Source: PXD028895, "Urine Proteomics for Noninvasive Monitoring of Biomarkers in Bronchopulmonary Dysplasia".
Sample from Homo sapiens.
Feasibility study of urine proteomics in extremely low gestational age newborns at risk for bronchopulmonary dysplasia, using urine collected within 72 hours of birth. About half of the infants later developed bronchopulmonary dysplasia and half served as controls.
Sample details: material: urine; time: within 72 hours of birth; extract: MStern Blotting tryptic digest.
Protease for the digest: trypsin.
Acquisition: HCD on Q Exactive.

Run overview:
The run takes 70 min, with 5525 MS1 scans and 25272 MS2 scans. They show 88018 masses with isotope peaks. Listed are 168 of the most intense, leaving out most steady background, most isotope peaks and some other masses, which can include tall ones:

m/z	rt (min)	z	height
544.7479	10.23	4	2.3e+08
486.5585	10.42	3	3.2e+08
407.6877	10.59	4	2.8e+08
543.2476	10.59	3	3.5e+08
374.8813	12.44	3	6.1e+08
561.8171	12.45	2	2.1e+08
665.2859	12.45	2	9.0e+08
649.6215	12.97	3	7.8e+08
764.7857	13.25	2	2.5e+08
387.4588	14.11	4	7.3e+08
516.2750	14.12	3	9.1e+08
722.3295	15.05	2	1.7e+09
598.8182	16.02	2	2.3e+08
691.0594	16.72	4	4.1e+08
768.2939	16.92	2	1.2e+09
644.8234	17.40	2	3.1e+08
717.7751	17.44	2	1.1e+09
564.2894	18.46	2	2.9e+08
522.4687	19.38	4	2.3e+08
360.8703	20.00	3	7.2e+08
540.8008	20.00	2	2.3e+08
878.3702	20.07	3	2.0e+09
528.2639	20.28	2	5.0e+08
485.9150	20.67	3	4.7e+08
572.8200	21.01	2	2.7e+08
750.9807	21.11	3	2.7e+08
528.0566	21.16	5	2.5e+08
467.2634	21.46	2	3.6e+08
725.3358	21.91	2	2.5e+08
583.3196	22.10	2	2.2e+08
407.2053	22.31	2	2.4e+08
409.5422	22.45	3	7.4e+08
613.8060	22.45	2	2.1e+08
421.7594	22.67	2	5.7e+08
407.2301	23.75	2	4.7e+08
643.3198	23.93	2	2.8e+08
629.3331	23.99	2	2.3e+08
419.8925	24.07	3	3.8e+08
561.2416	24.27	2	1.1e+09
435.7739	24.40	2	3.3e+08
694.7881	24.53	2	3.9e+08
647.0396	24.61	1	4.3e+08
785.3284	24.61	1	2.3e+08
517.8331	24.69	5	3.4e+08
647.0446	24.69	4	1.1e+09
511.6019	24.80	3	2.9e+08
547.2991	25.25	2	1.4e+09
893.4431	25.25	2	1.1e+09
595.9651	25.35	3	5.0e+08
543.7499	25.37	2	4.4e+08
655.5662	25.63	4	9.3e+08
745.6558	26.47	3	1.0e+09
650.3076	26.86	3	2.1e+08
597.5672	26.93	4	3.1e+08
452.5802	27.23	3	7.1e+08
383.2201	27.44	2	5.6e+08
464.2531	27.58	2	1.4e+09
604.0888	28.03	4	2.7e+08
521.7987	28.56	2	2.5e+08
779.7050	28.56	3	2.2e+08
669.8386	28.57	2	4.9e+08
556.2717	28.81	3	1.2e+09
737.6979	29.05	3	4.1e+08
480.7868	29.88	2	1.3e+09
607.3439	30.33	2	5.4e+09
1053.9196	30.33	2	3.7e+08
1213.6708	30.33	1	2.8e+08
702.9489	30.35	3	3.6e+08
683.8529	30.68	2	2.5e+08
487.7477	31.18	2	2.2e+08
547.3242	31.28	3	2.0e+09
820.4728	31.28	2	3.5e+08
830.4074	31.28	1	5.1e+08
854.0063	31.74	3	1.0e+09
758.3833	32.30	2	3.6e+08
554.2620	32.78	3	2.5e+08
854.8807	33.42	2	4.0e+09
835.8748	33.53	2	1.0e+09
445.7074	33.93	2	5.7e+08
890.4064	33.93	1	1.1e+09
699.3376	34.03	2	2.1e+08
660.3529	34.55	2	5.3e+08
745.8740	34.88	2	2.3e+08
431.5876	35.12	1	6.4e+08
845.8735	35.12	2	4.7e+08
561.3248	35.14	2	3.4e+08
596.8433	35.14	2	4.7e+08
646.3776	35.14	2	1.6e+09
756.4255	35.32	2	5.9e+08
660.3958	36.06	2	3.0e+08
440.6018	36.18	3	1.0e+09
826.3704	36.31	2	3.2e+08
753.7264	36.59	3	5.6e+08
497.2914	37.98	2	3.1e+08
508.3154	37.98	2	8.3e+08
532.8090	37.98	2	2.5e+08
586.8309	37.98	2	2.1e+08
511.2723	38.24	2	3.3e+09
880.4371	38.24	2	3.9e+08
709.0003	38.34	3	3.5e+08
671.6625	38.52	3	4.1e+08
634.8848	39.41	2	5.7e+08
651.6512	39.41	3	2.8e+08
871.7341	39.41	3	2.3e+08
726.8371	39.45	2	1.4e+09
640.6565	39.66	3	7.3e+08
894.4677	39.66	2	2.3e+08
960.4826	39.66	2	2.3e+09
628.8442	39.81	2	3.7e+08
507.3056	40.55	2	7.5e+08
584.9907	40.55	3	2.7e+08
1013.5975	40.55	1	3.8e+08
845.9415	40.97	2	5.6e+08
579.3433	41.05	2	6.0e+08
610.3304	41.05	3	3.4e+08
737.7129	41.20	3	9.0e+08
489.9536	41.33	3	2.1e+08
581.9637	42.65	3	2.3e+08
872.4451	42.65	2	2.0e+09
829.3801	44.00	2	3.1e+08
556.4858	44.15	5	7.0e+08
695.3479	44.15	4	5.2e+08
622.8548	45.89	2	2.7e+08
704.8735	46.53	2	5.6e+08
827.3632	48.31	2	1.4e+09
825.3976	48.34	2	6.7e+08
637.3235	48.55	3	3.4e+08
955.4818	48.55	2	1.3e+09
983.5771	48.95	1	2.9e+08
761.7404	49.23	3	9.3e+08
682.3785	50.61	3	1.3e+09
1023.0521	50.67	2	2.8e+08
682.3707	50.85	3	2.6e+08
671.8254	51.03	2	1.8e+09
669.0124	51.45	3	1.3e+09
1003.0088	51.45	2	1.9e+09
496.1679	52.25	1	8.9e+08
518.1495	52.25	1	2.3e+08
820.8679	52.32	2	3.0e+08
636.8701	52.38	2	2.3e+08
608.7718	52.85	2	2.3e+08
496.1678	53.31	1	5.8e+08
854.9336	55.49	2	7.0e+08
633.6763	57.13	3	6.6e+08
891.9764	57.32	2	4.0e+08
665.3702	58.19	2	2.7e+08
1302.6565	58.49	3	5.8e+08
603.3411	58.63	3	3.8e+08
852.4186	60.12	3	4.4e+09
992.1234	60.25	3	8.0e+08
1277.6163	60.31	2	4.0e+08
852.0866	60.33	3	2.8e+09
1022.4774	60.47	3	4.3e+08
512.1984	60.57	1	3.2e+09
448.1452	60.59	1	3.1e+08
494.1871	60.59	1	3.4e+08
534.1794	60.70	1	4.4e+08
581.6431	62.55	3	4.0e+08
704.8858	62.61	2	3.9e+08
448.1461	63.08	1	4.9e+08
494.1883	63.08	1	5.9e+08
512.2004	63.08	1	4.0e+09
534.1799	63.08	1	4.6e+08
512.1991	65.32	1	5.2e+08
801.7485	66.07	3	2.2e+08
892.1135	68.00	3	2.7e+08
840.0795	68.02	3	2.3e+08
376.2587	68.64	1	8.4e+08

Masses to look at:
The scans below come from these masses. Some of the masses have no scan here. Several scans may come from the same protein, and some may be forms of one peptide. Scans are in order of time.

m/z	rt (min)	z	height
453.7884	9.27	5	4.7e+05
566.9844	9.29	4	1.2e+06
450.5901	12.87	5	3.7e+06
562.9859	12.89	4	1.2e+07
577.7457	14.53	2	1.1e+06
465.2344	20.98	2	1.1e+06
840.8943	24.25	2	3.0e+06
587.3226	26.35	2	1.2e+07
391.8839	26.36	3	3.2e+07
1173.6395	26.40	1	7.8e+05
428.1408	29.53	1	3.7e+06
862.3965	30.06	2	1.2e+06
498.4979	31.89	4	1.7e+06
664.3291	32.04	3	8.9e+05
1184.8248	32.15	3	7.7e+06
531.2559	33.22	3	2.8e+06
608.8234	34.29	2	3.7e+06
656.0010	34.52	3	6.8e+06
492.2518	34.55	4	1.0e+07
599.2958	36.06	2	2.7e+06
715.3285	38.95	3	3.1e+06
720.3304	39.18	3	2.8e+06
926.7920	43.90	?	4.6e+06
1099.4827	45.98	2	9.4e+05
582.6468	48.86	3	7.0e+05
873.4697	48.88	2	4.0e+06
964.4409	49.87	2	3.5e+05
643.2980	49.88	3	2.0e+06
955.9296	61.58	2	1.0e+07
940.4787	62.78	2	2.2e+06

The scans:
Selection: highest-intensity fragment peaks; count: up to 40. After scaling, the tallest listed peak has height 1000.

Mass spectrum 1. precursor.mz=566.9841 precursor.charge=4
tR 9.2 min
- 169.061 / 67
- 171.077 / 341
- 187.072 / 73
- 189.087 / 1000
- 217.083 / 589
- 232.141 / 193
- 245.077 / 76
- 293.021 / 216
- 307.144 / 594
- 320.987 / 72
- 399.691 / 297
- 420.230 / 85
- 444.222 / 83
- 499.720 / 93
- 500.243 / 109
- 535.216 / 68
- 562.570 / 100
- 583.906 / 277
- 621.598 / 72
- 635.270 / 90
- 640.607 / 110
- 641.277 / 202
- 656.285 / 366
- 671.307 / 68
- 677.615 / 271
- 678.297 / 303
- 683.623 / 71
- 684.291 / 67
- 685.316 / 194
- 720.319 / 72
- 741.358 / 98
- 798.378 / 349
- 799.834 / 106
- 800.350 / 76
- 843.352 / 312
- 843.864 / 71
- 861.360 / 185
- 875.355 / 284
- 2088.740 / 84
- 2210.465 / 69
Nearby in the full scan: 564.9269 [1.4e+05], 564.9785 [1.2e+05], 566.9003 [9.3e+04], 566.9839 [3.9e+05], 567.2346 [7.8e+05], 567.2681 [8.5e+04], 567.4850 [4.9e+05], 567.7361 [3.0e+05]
Peak labels: {"a2+": 189.087, "y2+": 307.144, "b2+": 217.083, "y7-H2O+": 843.352, "y11++": 678.297, "y14++": 875.355, "y14+++": 583.906, "y7+": 861.360, "y16+++": 640.607, "y8++": 499.720, "y3+": 420.230, "internal-EG": 187.072, "y15+++": 621.598, "y17+++": 683.623, "internal-EG-H2O": 169.061}
Proposed sequence: SEEGLSC(cam)M(ox)NKDHGC(cam)SHIC(cam)K
Estimated confidence: very strong
Protein: Signal peptide, CUB and EGF-like domain-containing protein 2 (SCUBE2, Q9NQ36)

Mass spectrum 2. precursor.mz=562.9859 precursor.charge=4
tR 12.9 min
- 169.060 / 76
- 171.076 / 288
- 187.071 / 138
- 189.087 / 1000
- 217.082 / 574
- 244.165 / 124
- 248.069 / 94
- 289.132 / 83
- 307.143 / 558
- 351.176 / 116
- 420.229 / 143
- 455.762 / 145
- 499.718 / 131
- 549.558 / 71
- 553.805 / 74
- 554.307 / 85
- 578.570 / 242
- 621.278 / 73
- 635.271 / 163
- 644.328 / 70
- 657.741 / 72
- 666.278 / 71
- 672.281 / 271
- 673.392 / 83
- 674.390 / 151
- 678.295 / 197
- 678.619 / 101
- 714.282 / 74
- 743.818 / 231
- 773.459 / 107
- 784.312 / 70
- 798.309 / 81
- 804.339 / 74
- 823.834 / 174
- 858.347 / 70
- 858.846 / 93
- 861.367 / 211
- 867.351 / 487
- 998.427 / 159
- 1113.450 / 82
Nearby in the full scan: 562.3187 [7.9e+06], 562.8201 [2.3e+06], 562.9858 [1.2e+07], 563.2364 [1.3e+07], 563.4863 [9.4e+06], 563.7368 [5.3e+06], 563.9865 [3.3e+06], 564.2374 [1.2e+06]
Compared with scan 1, the neutral mass is about 15.99 Da lighter. Shared peaks include that scan's b2+, y2+, y3+, y7+, y8++ and y11++. Moved by the same mass, divided by the ion's charge: that scan's y14++ to 867.351, y14+++ to 578.570, y16+++ to 635.271.
Peak labels: {"a2+": 189.087, "b2+": 217.082, "y2+": 307.143, "y14++": 867.351, "y14+++": 578.570, "y12++": 743.818, "y7+": 861.367, "y11++": 678.295, "y13++": 823.834, "y16+++": 635.271, "y8+": 998.427, "y3+": 420.229, "internal-EG": 187.071, "y8++": 499.718, "internal-SC(cam)": 248.069, "y14-H2O++ 13C": 858.846, "y2-H2O+": 289.132, "y9+": 1113.450, "internal-EG-H2O": 169.060, "b13-H2O++": 714.282, "y10++": 621.278, "y13+++": 549.558, "y14-H2O++": 858.347}
Proposed sequence: SEEGLSC(cam)MNKDHGC(cam)SHIC(cam)K
Estimated confidence: very strong
Protein: Signal peptide, CUB and EGF-like domain-containing protein 2 (SCUBE2, Q9NQ36)

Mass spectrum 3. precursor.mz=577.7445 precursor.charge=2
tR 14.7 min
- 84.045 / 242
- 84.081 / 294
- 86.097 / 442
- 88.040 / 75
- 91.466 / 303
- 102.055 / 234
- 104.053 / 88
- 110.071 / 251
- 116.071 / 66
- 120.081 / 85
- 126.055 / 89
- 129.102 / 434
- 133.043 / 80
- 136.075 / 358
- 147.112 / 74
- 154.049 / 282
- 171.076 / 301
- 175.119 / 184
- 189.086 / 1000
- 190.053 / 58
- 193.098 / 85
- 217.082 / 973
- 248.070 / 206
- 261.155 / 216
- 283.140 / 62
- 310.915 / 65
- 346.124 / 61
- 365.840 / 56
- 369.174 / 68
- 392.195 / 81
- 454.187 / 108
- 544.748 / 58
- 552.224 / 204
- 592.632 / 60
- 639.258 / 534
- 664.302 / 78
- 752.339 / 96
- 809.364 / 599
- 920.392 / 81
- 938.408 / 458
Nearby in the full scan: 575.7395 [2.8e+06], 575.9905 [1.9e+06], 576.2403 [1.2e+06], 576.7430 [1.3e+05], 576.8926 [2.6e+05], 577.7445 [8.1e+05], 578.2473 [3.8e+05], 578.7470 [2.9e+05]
Peak labels: {"a2+": 189.086, "b2+": 217.082, "y7+": 809.364, "y5+": 639.258, "y8+": 938.408, "immonium L/I": 86.097, "y1-H2O+": 129.102, "immonium K-NH3": 84.081, "immonium E-H2O": 84.045, "immonium E": 102.055, "y2+": 261.155, "internal-SC(cam)": 248.070, "y4+": 552.224, "y6+": 752.339, "immonium M": 104.053, "y3+": 392.195, "y8-H2O+": 920.392, "immonium C(cam)": 133.043, "y1+": 147.112, "b3+": 346.124}
Proposed sequence: SEEGLSC(cam)MNK
Estimated confidence: very strong
Protein: Signal peptide, CUB and EGF-like domain-containing protein 2 (SCUBE2, Q9NQ36)

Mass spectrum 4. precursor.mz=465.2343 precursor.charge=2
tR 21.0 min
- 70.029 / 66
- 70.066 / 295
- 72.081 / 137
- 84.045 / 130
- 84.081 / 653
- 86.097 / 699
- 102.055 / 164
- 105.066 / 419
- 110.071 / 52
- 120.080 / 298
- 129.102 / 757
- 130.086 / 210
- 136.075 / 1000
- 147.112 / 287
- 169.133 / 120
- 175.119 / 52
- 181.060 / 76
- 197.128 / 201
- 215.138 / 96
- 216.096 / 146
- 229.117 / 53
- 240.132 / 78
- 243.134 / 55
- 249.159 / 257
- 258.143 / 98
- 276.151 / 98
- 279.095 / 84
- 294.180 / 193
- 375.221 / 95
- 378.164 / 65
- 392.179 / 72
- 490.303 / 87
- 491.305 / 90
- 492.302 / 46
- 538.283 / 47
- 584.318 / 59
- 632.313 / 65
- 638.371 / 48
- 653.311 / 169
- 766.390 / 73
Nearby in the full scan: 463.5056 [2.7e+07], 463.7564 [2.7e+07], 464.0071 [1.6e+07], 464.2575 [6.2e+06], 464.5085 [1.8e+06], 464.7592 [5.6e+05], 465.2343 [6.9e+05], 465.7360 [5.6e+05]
Peak labels: {"immonium Y": 136.075, "y1-H2O+": 129.102, "immonium L/I": 86.097, "immonium K-NH3": 84.081, "y1+": 147.112, "a2+": 249.159, "y1-NH3+": 130.086, "y5+": 653.311, "immonium E": 102.055, "immonium V": 72.081, "immonium E-H2O": 84.045, "y2-H2O+": 258.143, "y2+": 276.151, "y3+": 375.221, "internal-DY": 279.095, "y6+": 766.390, "b3+": 392.179, "internal-DYV": 378.164, "internal-LD": 229.117, "y4+": 538.283}
Proposed sequence: YLDYVEK
Estimated confidence: very strong
Protein: Serpin B13 (SERPINB13, Q9UIV8)

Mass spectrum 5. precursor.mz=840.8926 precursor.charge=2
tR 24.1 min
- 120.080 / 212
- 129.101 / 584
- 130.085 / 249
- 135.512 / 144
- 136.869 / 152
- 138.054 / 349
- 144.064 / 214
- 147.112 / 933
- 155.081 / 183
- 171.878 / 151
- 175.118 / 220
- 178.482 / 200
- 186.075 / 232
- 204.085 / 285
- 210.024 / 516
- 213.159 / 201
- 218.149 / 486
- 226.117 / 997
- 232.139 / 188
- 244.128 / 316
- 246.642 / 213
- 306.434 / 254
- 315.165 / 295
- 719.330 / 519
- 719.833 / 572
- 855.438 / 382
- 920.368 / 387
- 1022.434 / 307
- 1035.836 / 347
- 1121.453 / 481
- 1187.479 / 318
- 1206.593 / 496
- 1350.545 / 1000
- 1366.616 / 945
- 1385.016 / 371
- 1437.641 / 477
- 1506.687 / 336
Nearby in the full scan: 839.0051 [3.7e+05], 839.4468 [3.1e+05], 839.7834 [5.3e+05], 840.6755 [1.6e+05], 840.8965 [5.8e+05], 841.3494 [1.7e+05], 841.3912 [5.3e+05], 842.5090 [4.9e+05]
Peak labels: {"b12+": 1350.545, "b3-H2O+": 226.117, "y11+": 1366.616, "y1+": 147.112, "y1-H2O+": 129.101, "y12++ 13C": 719.833, "y12++": 719.330, "y10+": 1206.593, "y2+": 218.149, "y12+": 1437.641, "b8+": 920.368, "b3+": 244.128, "b4+": 315.165, "y1-NH3+": 130.085, "immonium F": 120.080, "internal-PG": 155.081}
Proposed sequence: GSVAC(cam)EC(cam)RPGFELAK
Estimated confidence: very strong
Protein: Signal peptide, CUB and EGF-like domain-containing protein 2 (SCUBE2, Q9NQ36)

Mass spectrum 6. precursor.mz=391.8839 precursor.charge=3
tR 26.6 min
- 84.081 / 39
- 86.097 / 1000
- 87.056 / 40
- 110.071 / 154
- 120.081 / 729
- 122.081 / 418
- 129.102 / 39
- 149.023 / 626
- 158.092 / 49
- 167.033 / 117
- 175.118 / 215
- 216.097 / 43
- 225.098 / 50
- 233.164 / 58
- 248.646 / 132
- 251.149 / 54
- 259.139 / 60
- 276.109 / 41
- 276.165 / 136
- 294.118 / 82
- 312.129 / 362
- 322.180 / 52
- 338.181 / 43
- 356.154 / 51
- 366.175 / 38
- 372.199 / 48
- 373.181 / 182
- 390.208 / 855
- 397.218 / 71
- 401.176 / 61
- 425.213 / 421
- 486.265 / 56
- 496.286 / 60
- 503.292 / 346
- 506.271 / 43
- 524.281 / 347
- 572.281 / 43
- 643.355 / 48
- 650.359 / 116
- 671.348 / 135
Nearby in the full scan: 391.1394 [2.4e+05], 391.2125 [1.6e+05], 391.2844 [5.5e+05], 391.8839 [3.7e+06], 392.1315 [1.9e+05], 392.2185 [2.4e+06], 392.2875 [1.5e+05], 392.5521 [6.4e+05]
Peak labels: {"immonium L/I": 86.097, "y3+": 390.208, "immonium F": 120.081, "b4+": 425.213, "b3+": 312.129, "b5+": 524.281, "y4+": 503.292, "y1+": 175.118, "y3-NH3+": 373.181, "immonium H": 110.071, "y2+": 276.165, "b6+": 671.348, "y5+": 650.359, "b3-H2O+": 294.118, "a4+": 397.218, "y2-NH3+": 259.139, "a5+": 496.286, "y4-NH3+": 486.265, "internal-HL": 251.149, "internal-SH": 225.098, "y1-NH3+": 158.092, "a6+": 643.355, "y3-H2O+": 372.199, "internal-SHL": 338.181, "b5-H2O+": 506.271, "internal-NT": 216.097, "immonium N": 87.056}
Proposed sequence: SSHLVFINTR
Estimated confidence: very strong
Protein: Collectin-12 (COLEC12, Q5KU26)

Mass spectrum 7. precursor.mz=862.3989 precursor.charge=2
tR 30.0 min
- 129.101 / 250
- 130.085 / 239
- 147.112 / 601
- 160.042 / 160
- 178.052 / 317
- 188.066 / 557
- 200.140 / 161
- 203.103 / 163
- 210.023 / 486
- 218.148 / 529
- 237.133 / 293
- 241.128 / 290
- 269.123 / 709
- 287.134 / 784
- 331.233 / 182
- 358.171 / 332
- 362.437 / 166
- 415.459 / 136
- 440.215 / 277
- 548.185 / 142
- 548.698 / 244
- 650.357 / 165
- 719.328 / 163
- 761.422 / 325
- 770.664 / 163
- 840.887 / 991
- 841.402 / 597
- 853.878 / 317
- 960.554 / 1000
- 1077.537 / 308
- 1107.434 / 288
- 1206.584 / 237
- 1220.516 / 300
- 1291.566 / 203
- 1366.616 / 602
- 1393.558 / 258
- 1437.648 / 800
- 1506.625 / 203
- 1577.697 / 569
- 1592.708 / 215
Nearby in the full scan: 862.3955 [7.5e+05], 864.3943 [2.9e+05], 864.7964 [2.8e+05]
Against scan 5, this peptide measures about 43.01 Da heavier. Recurring here: that scan's y1+, y2+, y10+, y11+, y12+ and y12++. Moved by the same mass: that scan's b3+ to 287.134, b4+ to 358.171, b12+ to 1393.558.
Peak labels: {"y12+": 1437.648, "b3+": 287.134, "b3-H2O+": 269.123, "y11+": 1366.616, "y1+": 147.112, "b14+": 1577.697, "b2+": 188.066, "y2+": 218.148, "b4+": 358.171, "y7+": 761.422, "parent-NH3++": 853.878, "y9+": 1077.537, "b12+": 1393.558, "y1-H2O+": 129.101, "y1-NH3+": 130.085, "y10+": 1206.584, "b13+": 1506.625, "y3+": 331.233, "y12++": 719.328, "y2-H2O+": 200.140}
Proposed sequence: (carb)-GSVAC(cam)EC(cam)RPGFELAK
Estimated confidence: moderate
Protein: Signal peptide, CUB and EGF-like domain-containing protein 2 (SCUBE2, Q9NQ36), if the peptide is right

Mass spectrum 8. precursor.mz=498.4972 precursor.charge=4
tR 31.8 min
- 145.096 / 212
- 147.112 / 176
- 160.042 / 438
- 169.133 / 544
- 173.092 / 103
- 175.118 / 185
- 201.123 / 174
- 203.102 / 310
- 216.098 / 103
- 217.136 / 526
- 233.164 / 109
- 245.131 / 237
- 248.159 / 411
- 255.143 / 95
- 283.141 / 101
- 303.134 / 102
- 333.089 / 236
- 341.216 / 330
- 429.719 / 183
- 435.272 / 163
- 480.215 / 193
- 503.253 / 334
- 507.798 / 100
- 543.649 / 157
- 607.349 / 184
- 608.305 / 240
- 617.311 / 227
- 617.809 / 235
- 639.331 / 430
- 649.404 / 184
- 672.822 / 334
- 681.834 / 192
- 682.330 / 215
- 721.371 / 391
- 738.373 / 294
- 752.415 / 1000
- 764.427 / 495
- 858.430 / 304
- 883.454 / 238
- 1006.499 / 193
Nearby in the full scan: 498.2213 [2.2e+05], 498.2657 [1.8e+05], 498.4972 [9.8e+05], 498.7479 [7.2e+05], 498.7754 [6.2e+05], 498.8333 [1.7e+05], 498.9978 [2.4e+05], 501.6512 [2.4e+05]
Peak labels: {"y2+": 248.159, "y6+": 721.371, "y11-H2O++": 672.822, "y8++": 503.253, "y7+": 858.430, "y12++": 738.373, "y10-H2O++": 608.305, "y10++ 13C": 617.809, "y10++": 617.311, "y11++ 13C": 682.330, "y11++": 681.834, "y7++": 429.719, "y1+": 147.112, "b4-H2O+": 283.141}
Proposed sequence: GATASQLEEVFHSEKETK
Estimated confidence: strong
Protein: Serpin B13 (SERPINB13, Q9UIV8)

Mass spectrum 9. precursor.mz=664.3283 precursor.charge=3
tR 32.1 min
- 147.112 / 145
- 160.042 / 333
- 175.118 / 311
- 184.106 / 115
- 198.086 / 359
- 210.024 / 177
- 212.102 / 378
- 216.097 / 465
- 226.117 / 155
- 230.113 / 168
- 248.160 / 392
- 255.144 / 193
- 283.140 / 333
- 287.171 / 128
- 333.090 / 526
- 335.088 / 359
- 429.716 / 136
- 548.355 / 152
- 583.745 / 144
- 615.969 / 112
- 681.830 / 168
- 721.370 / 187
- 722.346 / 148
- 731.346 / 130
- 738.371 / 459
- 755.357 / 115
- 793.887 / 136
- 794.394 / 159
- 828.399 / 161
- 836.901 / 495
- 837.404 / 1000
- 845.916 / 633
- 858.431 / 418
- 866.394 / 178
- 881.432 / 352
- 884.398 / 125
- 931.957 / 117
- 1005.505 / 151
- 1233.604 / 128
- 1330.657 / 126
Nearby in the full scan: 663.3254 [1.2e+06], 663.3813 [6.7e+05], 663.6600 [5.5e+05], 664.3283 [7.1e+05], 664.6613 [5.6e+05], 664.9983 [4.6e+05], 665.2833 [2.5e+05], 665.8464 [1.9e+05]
The same neutral mass as scan 8, at another charge and at about the same time. Recurring here: that scan's y1+, y2+, y6+, y7+, y7++, y11++ and y12++.
Peak labels: {"y14-NH3++": 837.404, "y14++": 845.916, "y14-H2O++": 836.901, "internal-SQ": 216.097, "y12++": 738.371, "y7+": 858.431, "y2+": 248.160, "b3-H2O+": 212.102, "internal-SQ-H2O": 198.086, "y15++": 881.432, "b4-H2O+": 283.140, "y6+": 721.370, "b3+": 230.113, "y11++": 681.830, "y13-NH3++ 13C": 794.394, "y8+": 1005.505, "y1+": 147.112, "y7++": 429.716, "y13-NH3++": 793.887, "y10+": 1233.604, "y16++": 931.957}
Proposed sequence: GATASQLEEVFHSEKETK
Estimated confidence: very strong
Protein: Serpin B13 (SERPINB13, Q9UIV8)

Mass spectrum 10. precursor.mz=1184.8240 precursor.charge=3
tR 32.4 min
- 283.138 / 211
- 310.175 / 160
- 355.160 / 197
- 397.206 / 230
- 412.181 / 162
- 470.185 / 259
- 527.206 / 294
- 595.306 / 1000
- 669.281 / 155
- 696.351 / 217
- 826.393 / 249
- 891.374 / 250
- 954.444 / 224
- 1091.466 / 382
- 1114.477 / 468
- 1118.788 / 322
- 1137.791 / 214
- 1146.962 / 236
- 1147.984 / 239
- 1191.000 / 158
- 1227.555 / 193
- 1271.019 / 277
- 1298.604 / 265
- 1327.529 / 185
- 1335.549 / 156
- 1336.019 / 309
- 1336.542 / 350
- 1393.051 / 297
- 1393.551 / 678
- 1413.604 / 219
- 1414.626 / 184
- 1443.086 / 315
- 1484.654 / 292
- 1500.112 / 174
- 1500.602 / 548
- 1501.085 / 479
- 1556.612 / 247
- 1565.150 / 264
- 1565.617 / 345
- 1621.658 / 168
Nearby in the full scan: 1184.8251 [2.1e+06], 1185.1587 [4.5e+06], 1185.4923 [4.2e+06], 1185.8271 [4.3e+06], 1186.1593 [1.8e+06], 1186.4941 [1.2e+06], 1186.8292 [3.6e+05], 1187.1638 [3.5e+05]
Peak labels: nothing assigned
Proposed sequence: not identified

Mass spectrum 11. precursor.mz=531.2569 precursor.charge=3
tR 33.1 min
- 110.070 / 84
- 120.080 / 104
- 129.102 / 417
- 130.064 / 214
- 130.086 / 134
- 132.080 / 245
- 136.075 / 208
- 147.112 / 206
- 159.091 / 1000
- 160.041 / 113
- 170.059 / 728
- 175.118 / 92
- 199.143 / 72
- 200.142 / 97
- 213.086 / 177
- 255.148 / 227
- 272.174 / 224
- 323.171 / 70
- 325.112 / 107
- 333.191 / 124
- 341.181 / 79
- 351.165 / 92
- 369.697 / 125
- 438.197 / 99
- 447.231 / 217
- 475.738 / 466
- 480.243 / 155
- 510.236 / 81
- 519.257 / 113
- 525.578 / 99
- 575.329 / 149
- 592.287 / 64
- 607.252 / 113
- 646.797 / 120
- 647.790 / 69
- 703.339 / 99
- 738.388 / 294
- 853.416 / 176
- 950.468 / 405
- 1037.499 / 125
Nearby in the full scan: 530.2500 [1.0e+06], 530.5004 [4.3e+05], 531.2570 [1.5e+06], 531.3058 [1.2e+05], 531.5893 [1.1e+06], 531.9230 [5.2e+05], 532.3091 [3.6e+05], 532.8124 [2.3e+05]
Peak labels: {"immonium W": 159.091, "y7++": 475.738, "y1-H2O+": 129.102, "y7+": 950.468, "y5+": 738.388, "a2+": 272.174, "y3+": 447.231, "immonium Y": 136.075, "y1+": 147.112, "internal-PD": 213.086, "y6+": 853.416, "y4+": 575.329, "y1-NH3+": 130.086, "y5++": 369.697, "y8+": 1037.499, "y2+": 333.191, "y11++": 646.797, "y8++": 519.257, "y12++": 703.339, "parent-NH3+++": 525.578, "internal-YKNW": 592.287}
Proposed sequence: WLD(-h2o)GTSPDYKNWK
Estimated confidence: moderate
Could also be: WLDGT(-h2o)SPDYKNWK [very weak]
Protein: Collectin-12 (COLEC12, Q5KU26)

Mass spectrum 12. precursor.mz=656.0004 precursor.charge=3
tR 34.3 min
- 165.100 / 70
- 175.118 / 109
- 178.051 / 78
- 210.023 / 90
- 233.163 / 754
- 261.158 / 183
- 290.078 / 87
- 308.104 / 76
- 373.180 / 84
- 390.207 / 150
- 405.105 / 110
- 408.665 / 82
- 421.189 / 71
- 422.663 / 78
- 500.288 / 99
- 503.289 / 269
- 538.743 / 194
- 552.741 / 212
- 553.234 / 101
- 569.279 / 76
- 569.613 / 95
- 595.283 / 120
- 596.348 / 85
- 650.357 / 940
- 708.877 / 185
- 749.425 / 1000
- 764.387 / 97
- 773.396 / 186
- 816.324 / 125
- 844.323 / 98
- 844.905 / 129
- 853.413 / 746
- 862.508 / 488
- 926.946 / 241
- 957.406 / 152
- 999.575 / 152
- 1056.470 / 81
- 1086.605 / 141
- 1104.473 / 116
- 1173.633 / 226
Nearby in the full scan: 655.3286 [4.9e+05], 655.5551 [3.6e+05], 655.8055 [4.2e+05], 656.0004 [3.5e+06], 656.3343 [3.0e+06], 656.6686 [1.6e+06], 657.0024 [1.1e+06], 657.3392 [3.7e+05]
Relative to scan 6, the neutral mass is about 792.35 Da heavier. Recurring here: that scan's y1+, y3+, y4+ and y5+. Moved by the same mass: scan 6's b3+ to 1104.473 (b9+ here).
Peak labels: {"y6+": 749.425, "y5+": 650.357, "a2+": 233.163, "y14++": 853.413, "y7+": 862.508, "y4+": 503.289, "y15++": 926.946, "y10+": 1173.633, "b9++": 552.741, "y13++": 773.396, "y12++": 708.877, "b2+": 261.158, "y8+": 999.575, "y3+": 390.207, "y9+": 1086.605, "y14-NH3++": 844.905, "b9+": 1104.473, "internal-C(cam)ED": 405.105, "y1+": 175.118, "y8++": 500.288, "y13-H2O++": 764.387, "y14+++ 13C": 569.613, "internal-C(cam)E": 290.078, "y3-NH3+": 373.180, "internal-FC(cam)": 308.104, "y14+++": 569.279, "b3+": 421.189}
Proposed sequence: LFC(cam)EDKSSHLVFINTR
Estimated confidence: very strong
Protein: Collectin-12 (COLEC12, Q5KU26)

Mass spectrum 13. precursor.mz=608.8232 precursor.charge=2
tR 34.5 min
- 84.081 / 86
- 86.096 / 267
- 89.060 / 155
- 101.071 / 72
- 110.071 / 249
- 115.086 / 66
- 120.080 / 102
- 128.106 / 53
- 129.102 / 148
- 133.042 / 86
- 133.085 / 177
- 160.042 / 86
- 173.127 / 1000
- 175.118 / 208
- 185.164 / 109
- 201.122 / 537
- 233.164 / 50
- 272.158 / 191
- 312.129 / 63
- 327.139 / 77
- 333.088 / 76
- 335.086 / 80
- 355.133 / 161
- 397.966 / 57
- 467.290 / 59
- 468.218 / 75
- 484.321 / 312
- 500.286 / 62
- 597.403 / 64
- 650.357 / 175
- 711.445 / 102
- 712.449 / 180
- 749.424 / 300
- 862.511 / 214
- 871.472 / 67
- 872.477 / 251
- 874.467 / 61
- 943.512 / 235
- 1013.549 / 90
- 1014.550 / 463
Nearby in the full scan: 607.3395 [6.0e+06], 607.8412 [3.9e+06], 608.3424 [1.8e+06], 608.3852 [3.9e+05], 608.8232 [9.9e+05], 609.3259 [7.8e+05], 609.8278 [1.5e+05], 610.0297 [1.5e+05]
Against scan 6, the neutral mass is about 43.00 Da heavier. Recurring here: that scan's y1+ and y5+. Moved by the same mass: that scan's b3+ to 355.133, b4+ to 468.218.
Peak labels: {"y6+": 749.424, "immonium L/I": 86.096, "immonium H": 110.071, "y7+": 862.511, "y1+": 175.118, "y5+": 650.357, "b3+": 355.133, "immonium F": 120.080, "a3+": 327.139, "b4+": 468.218, "y8++": 500.286}
Proposed sequence: (carb)-SSHLVFINTR
Estimated confidence: moderate
Protein: Collectin-12 (COLEC12, Q5KU26), if the peptide is right

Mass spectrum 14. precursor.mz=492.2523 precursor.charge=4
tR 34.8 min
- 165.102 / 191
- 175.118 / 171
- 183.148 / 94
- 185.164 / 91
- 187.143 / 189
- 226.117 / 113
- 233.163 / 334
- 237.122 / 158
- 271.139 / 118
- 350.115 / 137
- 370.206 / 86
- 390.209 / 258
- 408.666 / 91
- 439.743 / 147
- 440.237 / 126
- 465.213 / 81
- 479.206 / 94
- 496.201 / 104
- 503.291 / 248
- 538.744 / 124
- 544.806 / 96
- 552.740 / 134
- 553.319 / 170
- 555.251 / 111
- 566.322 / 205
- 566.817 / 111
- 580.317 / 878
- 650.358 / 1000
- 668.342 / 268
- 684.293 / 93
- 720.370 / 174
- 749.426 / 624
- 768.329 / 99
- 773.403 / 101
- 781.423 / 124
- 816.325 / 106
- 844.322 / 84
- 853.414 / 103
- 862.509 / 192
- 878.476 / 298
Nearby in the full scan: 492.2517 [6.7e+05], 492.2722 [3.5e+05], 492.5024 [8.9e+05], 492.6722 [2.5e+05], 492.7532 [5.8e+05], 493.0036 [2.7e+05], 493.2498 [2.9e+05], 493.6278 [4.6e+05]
The same neutral mass as scan 12, in a different charge state and at about the same time. Shared peaks include that scan's y1+, y3+, y4+, y5+, y6+, y7+, y13++ and y14++.
Peak labels: {"y5+": 650.358, "y6+": 749.426, "a2+": 233.163, "y3+": 390.209, "y4+": 503.291, "y7+": 862.509, "y1+": 175.118, "b9++": 552.740, "y14++": 853.414, "y13++": 773.403}
Proposed sequence: LFC(cam)EDKSSHLVFINTR
Estimated confidence: very strong
Protein: Collectin-12 (COLEC12, Q5KU26)

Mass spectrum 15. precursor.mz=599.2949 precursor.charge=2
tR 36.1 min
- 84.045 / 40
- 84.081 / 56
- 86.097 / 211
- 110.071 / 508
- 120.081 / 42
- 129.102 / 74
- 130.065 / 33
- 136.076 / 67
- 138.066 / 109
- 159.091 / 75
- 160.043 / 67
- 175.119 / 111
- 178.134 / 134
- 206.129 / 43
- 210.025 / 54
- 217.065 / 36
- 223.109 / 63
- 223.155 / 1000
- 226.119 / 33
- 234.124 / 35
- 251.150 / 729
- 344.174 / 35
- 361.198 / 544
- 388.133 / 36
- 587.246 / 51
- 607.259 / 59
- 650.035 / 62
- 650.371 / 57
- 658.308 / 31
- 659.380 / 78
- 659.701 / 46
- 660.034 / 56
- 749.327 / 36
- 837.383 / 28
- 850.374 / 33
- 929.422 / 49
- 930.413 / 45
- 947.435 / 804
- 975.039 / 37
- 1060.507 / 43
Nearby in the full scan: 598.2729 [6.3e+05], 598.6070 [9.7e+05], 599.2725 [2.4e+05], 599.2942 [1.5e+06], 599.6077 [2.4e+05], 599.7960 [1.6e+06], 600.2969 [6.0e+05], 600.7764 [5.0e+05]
Peak labels: {"a2+": 223.155, "y7+": 947.435, "b2+": 251.150, "y2+": 361.198, "immonium H": 110.071, "immonium L/I": 86.097, "y1+": 175.119, "immonium W": 159.091, "internal-PTSWD": 587.246, "y7-H2O+": 929.422, "y7-NH3+": 930.413, "y8+": 1060.507, "y5+": 749.327, "y2-NH3+": 344.174, "y6+": 850.374, "b7+": 837.383}
Proposed sequence: HLPTSWDWR
Estimated confidence: very strong
Protein: Dipeptidyl peptidase 1 (CTSC, P53634)

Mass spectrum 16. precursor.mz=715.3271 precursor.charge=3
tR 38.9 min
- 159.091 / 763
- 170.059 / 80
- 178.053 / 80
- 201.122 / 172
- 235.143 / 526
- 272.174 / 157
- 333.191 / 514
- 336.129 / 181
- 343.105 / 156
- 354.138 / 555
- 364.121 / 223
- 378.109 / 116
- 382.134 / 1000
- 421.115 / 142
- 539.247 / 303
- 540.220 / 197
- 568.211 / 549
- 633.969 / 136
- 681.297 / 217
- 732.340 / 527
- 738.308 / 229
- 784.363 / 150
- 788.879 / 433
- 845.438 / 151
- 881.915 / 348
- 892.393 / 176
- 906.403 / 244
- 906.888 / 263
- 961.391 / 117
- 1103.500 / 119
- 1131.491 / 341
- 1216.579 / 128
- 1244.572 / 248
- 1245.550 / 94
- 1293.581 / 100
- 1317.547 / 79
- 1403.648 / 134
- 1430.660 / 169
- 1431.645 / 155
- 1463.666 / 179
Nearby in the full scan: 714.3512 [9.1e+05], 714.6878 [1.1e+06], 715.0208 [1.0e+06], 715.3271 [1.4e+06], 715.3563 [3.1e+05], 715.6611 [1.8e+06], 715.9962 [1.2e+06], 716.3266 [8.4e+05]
Peak labels: {"b3+": 382.134, "immonium W": 159.091, "a3+": 354.138, "b4+": 568.211, "y12++": 732.340, "y2+": 333.191, "y13++": 788.879, "y14++": 881.915, "y8++": 539.247, "b15++": 906.403, "b6+": 738.308, "b3-H2O+": 364.121, "b5+": 681.297, "a4+": 540.220, "y12+": 1463.666, "y15+++": 633.969, "y10+": 1293.581}
Proposed sequence: (fo)-ESHWIGLTDSERENEWK
Estimated confidence: very weak
Could also be: ES(fo)HWIGLTDSERENEWK [very weak]
Protein: Collectin-12 (COLEC12, Q5KU26), if the peptide is right

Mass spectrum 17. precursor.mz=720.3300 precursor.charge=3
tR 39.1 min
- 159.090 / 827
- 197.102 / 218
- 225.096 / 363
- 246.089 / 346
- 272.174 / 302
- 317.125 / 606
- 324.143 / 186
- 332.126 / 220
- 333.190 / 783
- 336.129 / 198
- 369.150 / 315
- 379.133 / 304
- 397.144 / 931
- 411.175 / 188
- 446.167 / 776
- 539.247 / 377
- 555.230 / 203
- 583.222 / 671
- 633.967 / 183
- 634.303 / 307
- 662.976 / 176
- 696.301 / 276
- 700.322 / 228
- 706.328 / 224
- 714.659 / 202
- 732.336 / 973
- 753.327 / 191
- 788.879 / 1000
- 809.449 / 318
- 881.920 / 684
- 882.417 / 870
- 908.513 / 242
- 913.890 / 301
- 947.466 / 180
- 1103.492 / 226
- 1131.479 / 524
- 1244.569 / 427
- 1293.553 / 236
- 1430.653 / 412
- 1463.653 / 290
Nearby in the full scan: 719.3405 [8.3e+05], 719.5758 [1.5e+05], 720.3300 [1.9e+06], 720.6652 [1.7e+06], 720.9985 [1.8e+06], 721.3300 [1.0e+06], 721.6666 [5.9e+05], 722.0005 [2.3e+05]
Peak labels: {"y13++": 788.879, "y12++": 732.336, "b3+": 397.144, "y14++ 13C": 882.417, "immonium W": 159.090, "y2+": 333.190, "y14++": 881.920, "b4+": 583.222, "y8++": 539.247, "internal-SH": 225.096, "a3+": 369.150, "y15+++ 13C": 634.303, "b3-H2O+": 379.133, "b15++": 913.890, "y12+": 1463.653, "b5+": 696.301, "y10+": 1293.553, "internal-SH-CO": 197.102, "a4+": 555.230, "parent-NH3+++": 714.659, "b6+": 753.327, "internal-SHW": 411.175, "internal-HW": 324.143, "y15+++": 633.967, "y16+++": 662.976}
Proposed sequence: (carb)-ESHWIGLTDSERENEWK
Estimated confidence: very weak
Protein: Collectin-12 (COLEC12, Q5KU26), if the peptide is right

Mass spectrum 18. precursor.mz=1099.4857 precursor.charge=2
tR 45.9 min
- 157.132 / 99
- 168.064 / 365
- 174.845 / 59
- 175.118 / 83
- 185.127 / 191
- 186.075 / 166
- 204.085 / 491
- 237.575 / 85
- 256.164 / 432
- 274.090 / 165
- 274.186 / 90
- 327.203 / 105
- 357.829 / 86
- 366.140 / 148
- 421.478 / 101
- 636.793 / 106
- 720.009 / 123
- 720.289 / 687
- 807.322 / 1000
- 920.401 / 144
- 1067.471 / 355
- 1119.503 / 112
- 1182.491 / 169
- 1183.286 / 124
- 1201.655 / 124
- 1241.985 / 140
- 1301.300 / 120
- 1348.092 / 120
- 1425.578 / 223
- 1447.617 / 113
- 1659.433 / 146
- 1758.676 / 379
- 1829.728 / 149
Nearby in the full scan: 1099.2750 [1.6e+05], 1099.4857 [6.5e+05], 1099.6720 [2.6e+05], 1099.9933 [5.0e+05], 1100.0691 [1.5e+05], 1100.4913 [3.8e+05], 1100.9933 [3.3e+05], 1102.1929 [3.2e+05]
Peak labels: {"y7+": 807.322, "y6+": 720.289, "b3+": 256.164, "y15+": 1758.676, "y9+": 1067.471, "y12+": 1425.578, "b2+": 185.127, "y10+": 1182.491, "y16+": 1829.728, "y8+": 920.401, "a2+": 157.132, "y1+": 175.118}
Proposed sequence: AIAIASDMQDDFISPC(cam)GAC(cam)R
Estimated confidence: very strong
Protein: Cytidine deaminase (CDA, P32320)

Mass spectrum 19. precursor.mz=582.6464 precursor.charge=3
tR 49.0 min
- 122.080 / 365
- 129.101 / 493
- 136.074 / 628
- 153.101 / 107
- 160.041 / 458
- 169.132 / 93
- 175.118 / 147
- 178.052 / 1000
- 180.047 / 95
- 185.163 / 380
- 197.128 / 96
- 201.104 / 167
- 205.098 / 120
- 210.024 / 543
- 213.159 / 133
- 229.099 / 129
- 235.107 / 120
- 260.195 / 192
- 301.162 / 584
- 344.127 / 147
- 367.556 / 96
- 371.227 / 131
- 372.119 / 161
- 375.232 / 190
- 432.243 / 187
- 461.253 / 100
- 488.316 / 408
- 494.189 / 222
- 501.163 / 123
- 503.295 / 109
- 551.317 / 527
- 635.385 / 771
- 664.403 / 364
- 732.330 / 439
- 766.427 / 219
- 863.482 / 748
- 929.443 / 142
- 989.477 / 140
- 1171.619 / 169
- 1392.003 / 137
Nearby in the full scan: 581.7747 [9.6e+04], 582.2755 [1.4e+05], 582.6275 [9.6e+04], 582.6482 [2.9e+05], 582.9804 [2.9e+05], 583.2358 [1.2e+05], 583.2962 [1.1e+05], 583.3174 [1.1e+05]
Peak labels: {"y5+": 635.385, "y7+": 863.482, "y4+": 488.316, "a2+": 185.163, "y6+": 766.427, "y3+": 375.232, "y7++": 432.243, "y11-H2O+": 1171.619, "y1+": 175.118, "b2+": 213.159}
Proposed sequence: IVSQEPAGTPMFLLSR
Estimated confidence: strong
Protein: Desmoglein-3 (DSG3, P32926)

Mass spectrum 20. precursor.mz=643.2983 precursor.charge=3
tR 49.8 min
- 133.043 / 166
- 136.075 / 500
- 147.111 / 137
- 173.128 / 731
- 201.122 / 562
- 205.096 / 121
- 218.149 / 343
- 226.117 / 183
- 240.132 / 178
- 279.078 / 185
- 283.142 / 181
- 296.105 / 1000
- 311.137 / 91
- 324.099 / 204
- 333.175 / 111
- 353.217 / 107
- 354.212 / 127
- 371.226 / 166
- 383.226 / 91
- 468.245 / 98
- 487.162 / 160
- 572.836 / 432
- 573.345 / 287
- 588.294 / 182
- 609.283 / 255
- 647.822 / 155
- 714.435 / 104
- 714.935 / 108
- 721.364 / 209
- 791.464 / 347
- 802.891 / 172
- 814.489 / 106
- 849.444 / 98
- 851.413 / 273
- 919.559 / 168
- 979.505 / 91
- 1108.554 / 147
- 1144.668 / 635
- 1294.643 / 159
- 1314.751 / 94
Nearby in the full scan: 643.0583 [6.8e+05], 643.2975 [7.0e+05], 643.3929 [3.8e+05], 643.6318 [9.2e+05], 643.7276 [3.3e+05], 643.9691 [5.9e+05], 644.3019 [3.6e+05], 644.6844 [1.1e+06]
Peak labels: {"a2+": 296.105, "y2-NH3+": 201.122, "immonium Y": 136.075, "y2+": 218.149, "y7+": 851.413, "y5+": 609.283, "y12++": 721.364, "b2+": 324.099, "internal-YF-CO": 283.142, "y13++": 802.891, "a1+": 133.043, "internal-KEI": 371.226, "b3+": 487.162, "y11+": 1294.643, "y11++": 647.822, "y9+": 1108.554, "y1+": 147.111, "y3+": 333.175, "internal-KEI-H2O": 353.217, "y8+": 979.505, "internal-YF": 311.137}
Proposed sequence: C(cam)YYFSVEKEIFEDAK
Estimated confidence: very strong
Protein: Collectin-12 (COLEC12, Q5KU26)

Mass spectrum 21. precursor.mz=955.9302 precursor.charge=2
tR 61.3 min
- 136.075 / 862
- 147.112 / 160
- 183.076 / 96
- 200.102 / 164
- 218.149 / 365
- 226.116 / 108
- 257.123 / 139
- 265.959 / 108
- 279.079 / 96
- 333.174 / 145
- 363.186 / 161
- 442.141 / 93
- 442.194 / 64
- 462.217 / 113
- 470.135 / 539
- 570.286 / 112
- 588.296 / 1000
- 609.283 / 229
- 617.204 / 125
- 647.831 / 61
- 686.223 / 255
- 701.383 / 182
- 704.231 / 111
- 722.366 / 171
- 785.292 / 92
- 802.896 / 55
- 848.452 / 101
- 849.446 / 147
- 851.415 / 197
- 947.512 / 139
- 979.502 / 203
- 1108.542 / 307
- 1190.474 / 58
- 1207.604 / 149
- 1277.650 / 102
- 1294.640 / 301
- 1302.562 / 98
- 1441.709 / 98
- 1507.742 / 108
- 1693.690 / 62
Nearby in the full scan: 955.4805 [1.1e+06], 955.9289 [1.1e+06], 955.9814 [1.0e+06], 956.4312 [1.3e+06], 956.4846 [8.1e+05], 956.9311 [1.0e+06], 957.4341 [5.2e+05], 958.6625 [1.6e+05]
Against scan 20, the neutral mass is about 17.03 Da lighter. Shared peaks include that scan's y3+, y5+, y7+, y8+, y9+, y11+, y11++ and y13++. Shifted by that mass: scan 20's b3+ to 470.135.
Peak labels: {"immonium Y": 136.075, "b3+": 470.135, "y2+": 218.149, "y9+": 1108.542, "y11+": 1294.640, "b5-H2O+": 686.223, "y5+": 609.283, "y8+": 979.502, "y7+": 851.415, "y6+": 722.366, "y1+": 147.112, "y10+": 1207.604, "y3+": 333.174, "b4+": 617.204, "y4+": 462.217, "b5+": 704.231, "b10+": 1302.562, "y12+": 1441.709, "a2+": 279.079, "a3+": 442.141, "b6-H2O+": 785.292, "b13+": 1693.690, "y11++": 647.831, "y13++": 802.896}
Proposed sequence: C(pyrocam)YYFSVEKEIFEDAK
Estimated confidence: moderate
Protein: Collectin-12 (COLEC12, Q5KU26), if the peptide is right

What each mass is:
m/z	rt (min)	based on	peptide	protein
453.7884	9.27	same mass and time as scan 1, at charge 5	SEEGLSC(cam)M(ox)NKDHGC(cam)SHIC(cam)K	SCUBE2
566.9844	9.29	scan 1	SEEGLSC(cam)M(ox)NKDHGC(cam)SHIC(cam)K	SCUBE2
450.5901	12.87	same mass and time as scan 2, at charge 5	SEEGLSC(cam)MNKDHGC(cam)SHIC(cam)K	SCUBE2
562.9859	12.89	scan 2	SEEGLSC(cam)MNKDHGC(cam)SHIC(cam)K	SCUBE2
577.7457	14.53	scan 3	SEEGLSC(cam)MNK	SCUBE2
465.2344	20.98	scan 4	YLDYVEK	SERPINB13
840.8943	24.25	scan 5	GSVAC(cam)EC(cam)RPGFELAK	SCUBE2
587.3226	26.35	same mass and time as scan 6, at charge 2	SSHLVFINTR	COLEC12
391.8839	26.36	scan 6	SSHLVFINTR	COLEC12
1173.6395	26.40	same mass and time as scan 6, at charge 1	SSHLVFINTR	COLEC12
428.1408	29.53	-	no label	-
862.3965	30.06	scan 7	(carb)-GSVAC(cam)EC(cam)RPGFELAK (uncertain)	SCUBE2, if the peptide is right
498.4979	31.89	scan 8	GATASQLEEVFHSEKETK	SERPINB13
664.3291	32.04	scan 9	GATASQLEEVFHSEKETK	SERPINB13
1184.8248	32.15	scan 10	no label	-
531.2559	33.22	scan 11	WLD(-h2o)GTSPDYKNWK (site uncertain)	COLEC12
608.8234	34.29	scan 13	(carb)-SSHLVFINTR (uncertain)	COLEC12, if the peptide is right
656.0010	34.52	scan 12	LFC(cam)EDKSSHLVFINTR	COLEC12
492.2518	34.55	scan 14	LFC(cam)EDKSSHLVFINTR	COLEC12
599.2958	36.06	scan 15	HLPTSWDWR	CTSC
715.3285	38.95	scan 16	(fo)-ESHWIGLTDSERENEWK (only a guess)	COLEC12, if the peptide is right
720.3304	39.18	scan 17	(carb)-ESHWIGLTDSERENEWK (only a guess)	COLEC12, if the peptide is right
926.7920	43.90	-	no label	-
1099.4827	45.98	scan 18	AIAIASDMQDDFISPC(cam)GAC(cam)R	CDA
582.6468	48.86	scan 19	IVSQEPAGTPMFLLSR	DSG3
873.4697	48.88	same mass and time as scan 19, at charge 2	IVSQEPAGTPMFLLSR	DSG3
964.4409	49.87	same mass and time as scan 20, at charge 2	C(cam)YYFSVEKEIFEDAK	COLEC12
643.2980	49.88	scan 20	C(cam)YYFSVEKEIFEDAK	COLEC12
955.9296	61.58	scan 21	C(pyrocam)YYFSVEKEIFEDAK (uncertain)	COLEC12, if the peptide is right
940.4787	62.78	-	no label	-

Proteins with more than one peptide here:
- Scans 1, 2, 3 and 5: 3 peptides of Signal peptide, CUB and EGF-like domain-containing protein 2 (SCUBE2, Q9NQ36). These scans cover residues 171-189 and 194-208 of its 999 residues. Scan 7 may belong here too.
- Scans 4, 8 and 9: 2 peptides of Serpin B13 (SERPINB13, Q9UIV8). These scans cover residues 47-64 and 120-126 of its 391 residues.
- Scans 6, 11, 12, 14 and 20: 4 peptides of Collectin-12 (COLEC12, Q5KU26). These scans cover residues 618-648 and 679-691 of its 742 residues. Scans 13, 16, 17 and 21 may belong here too.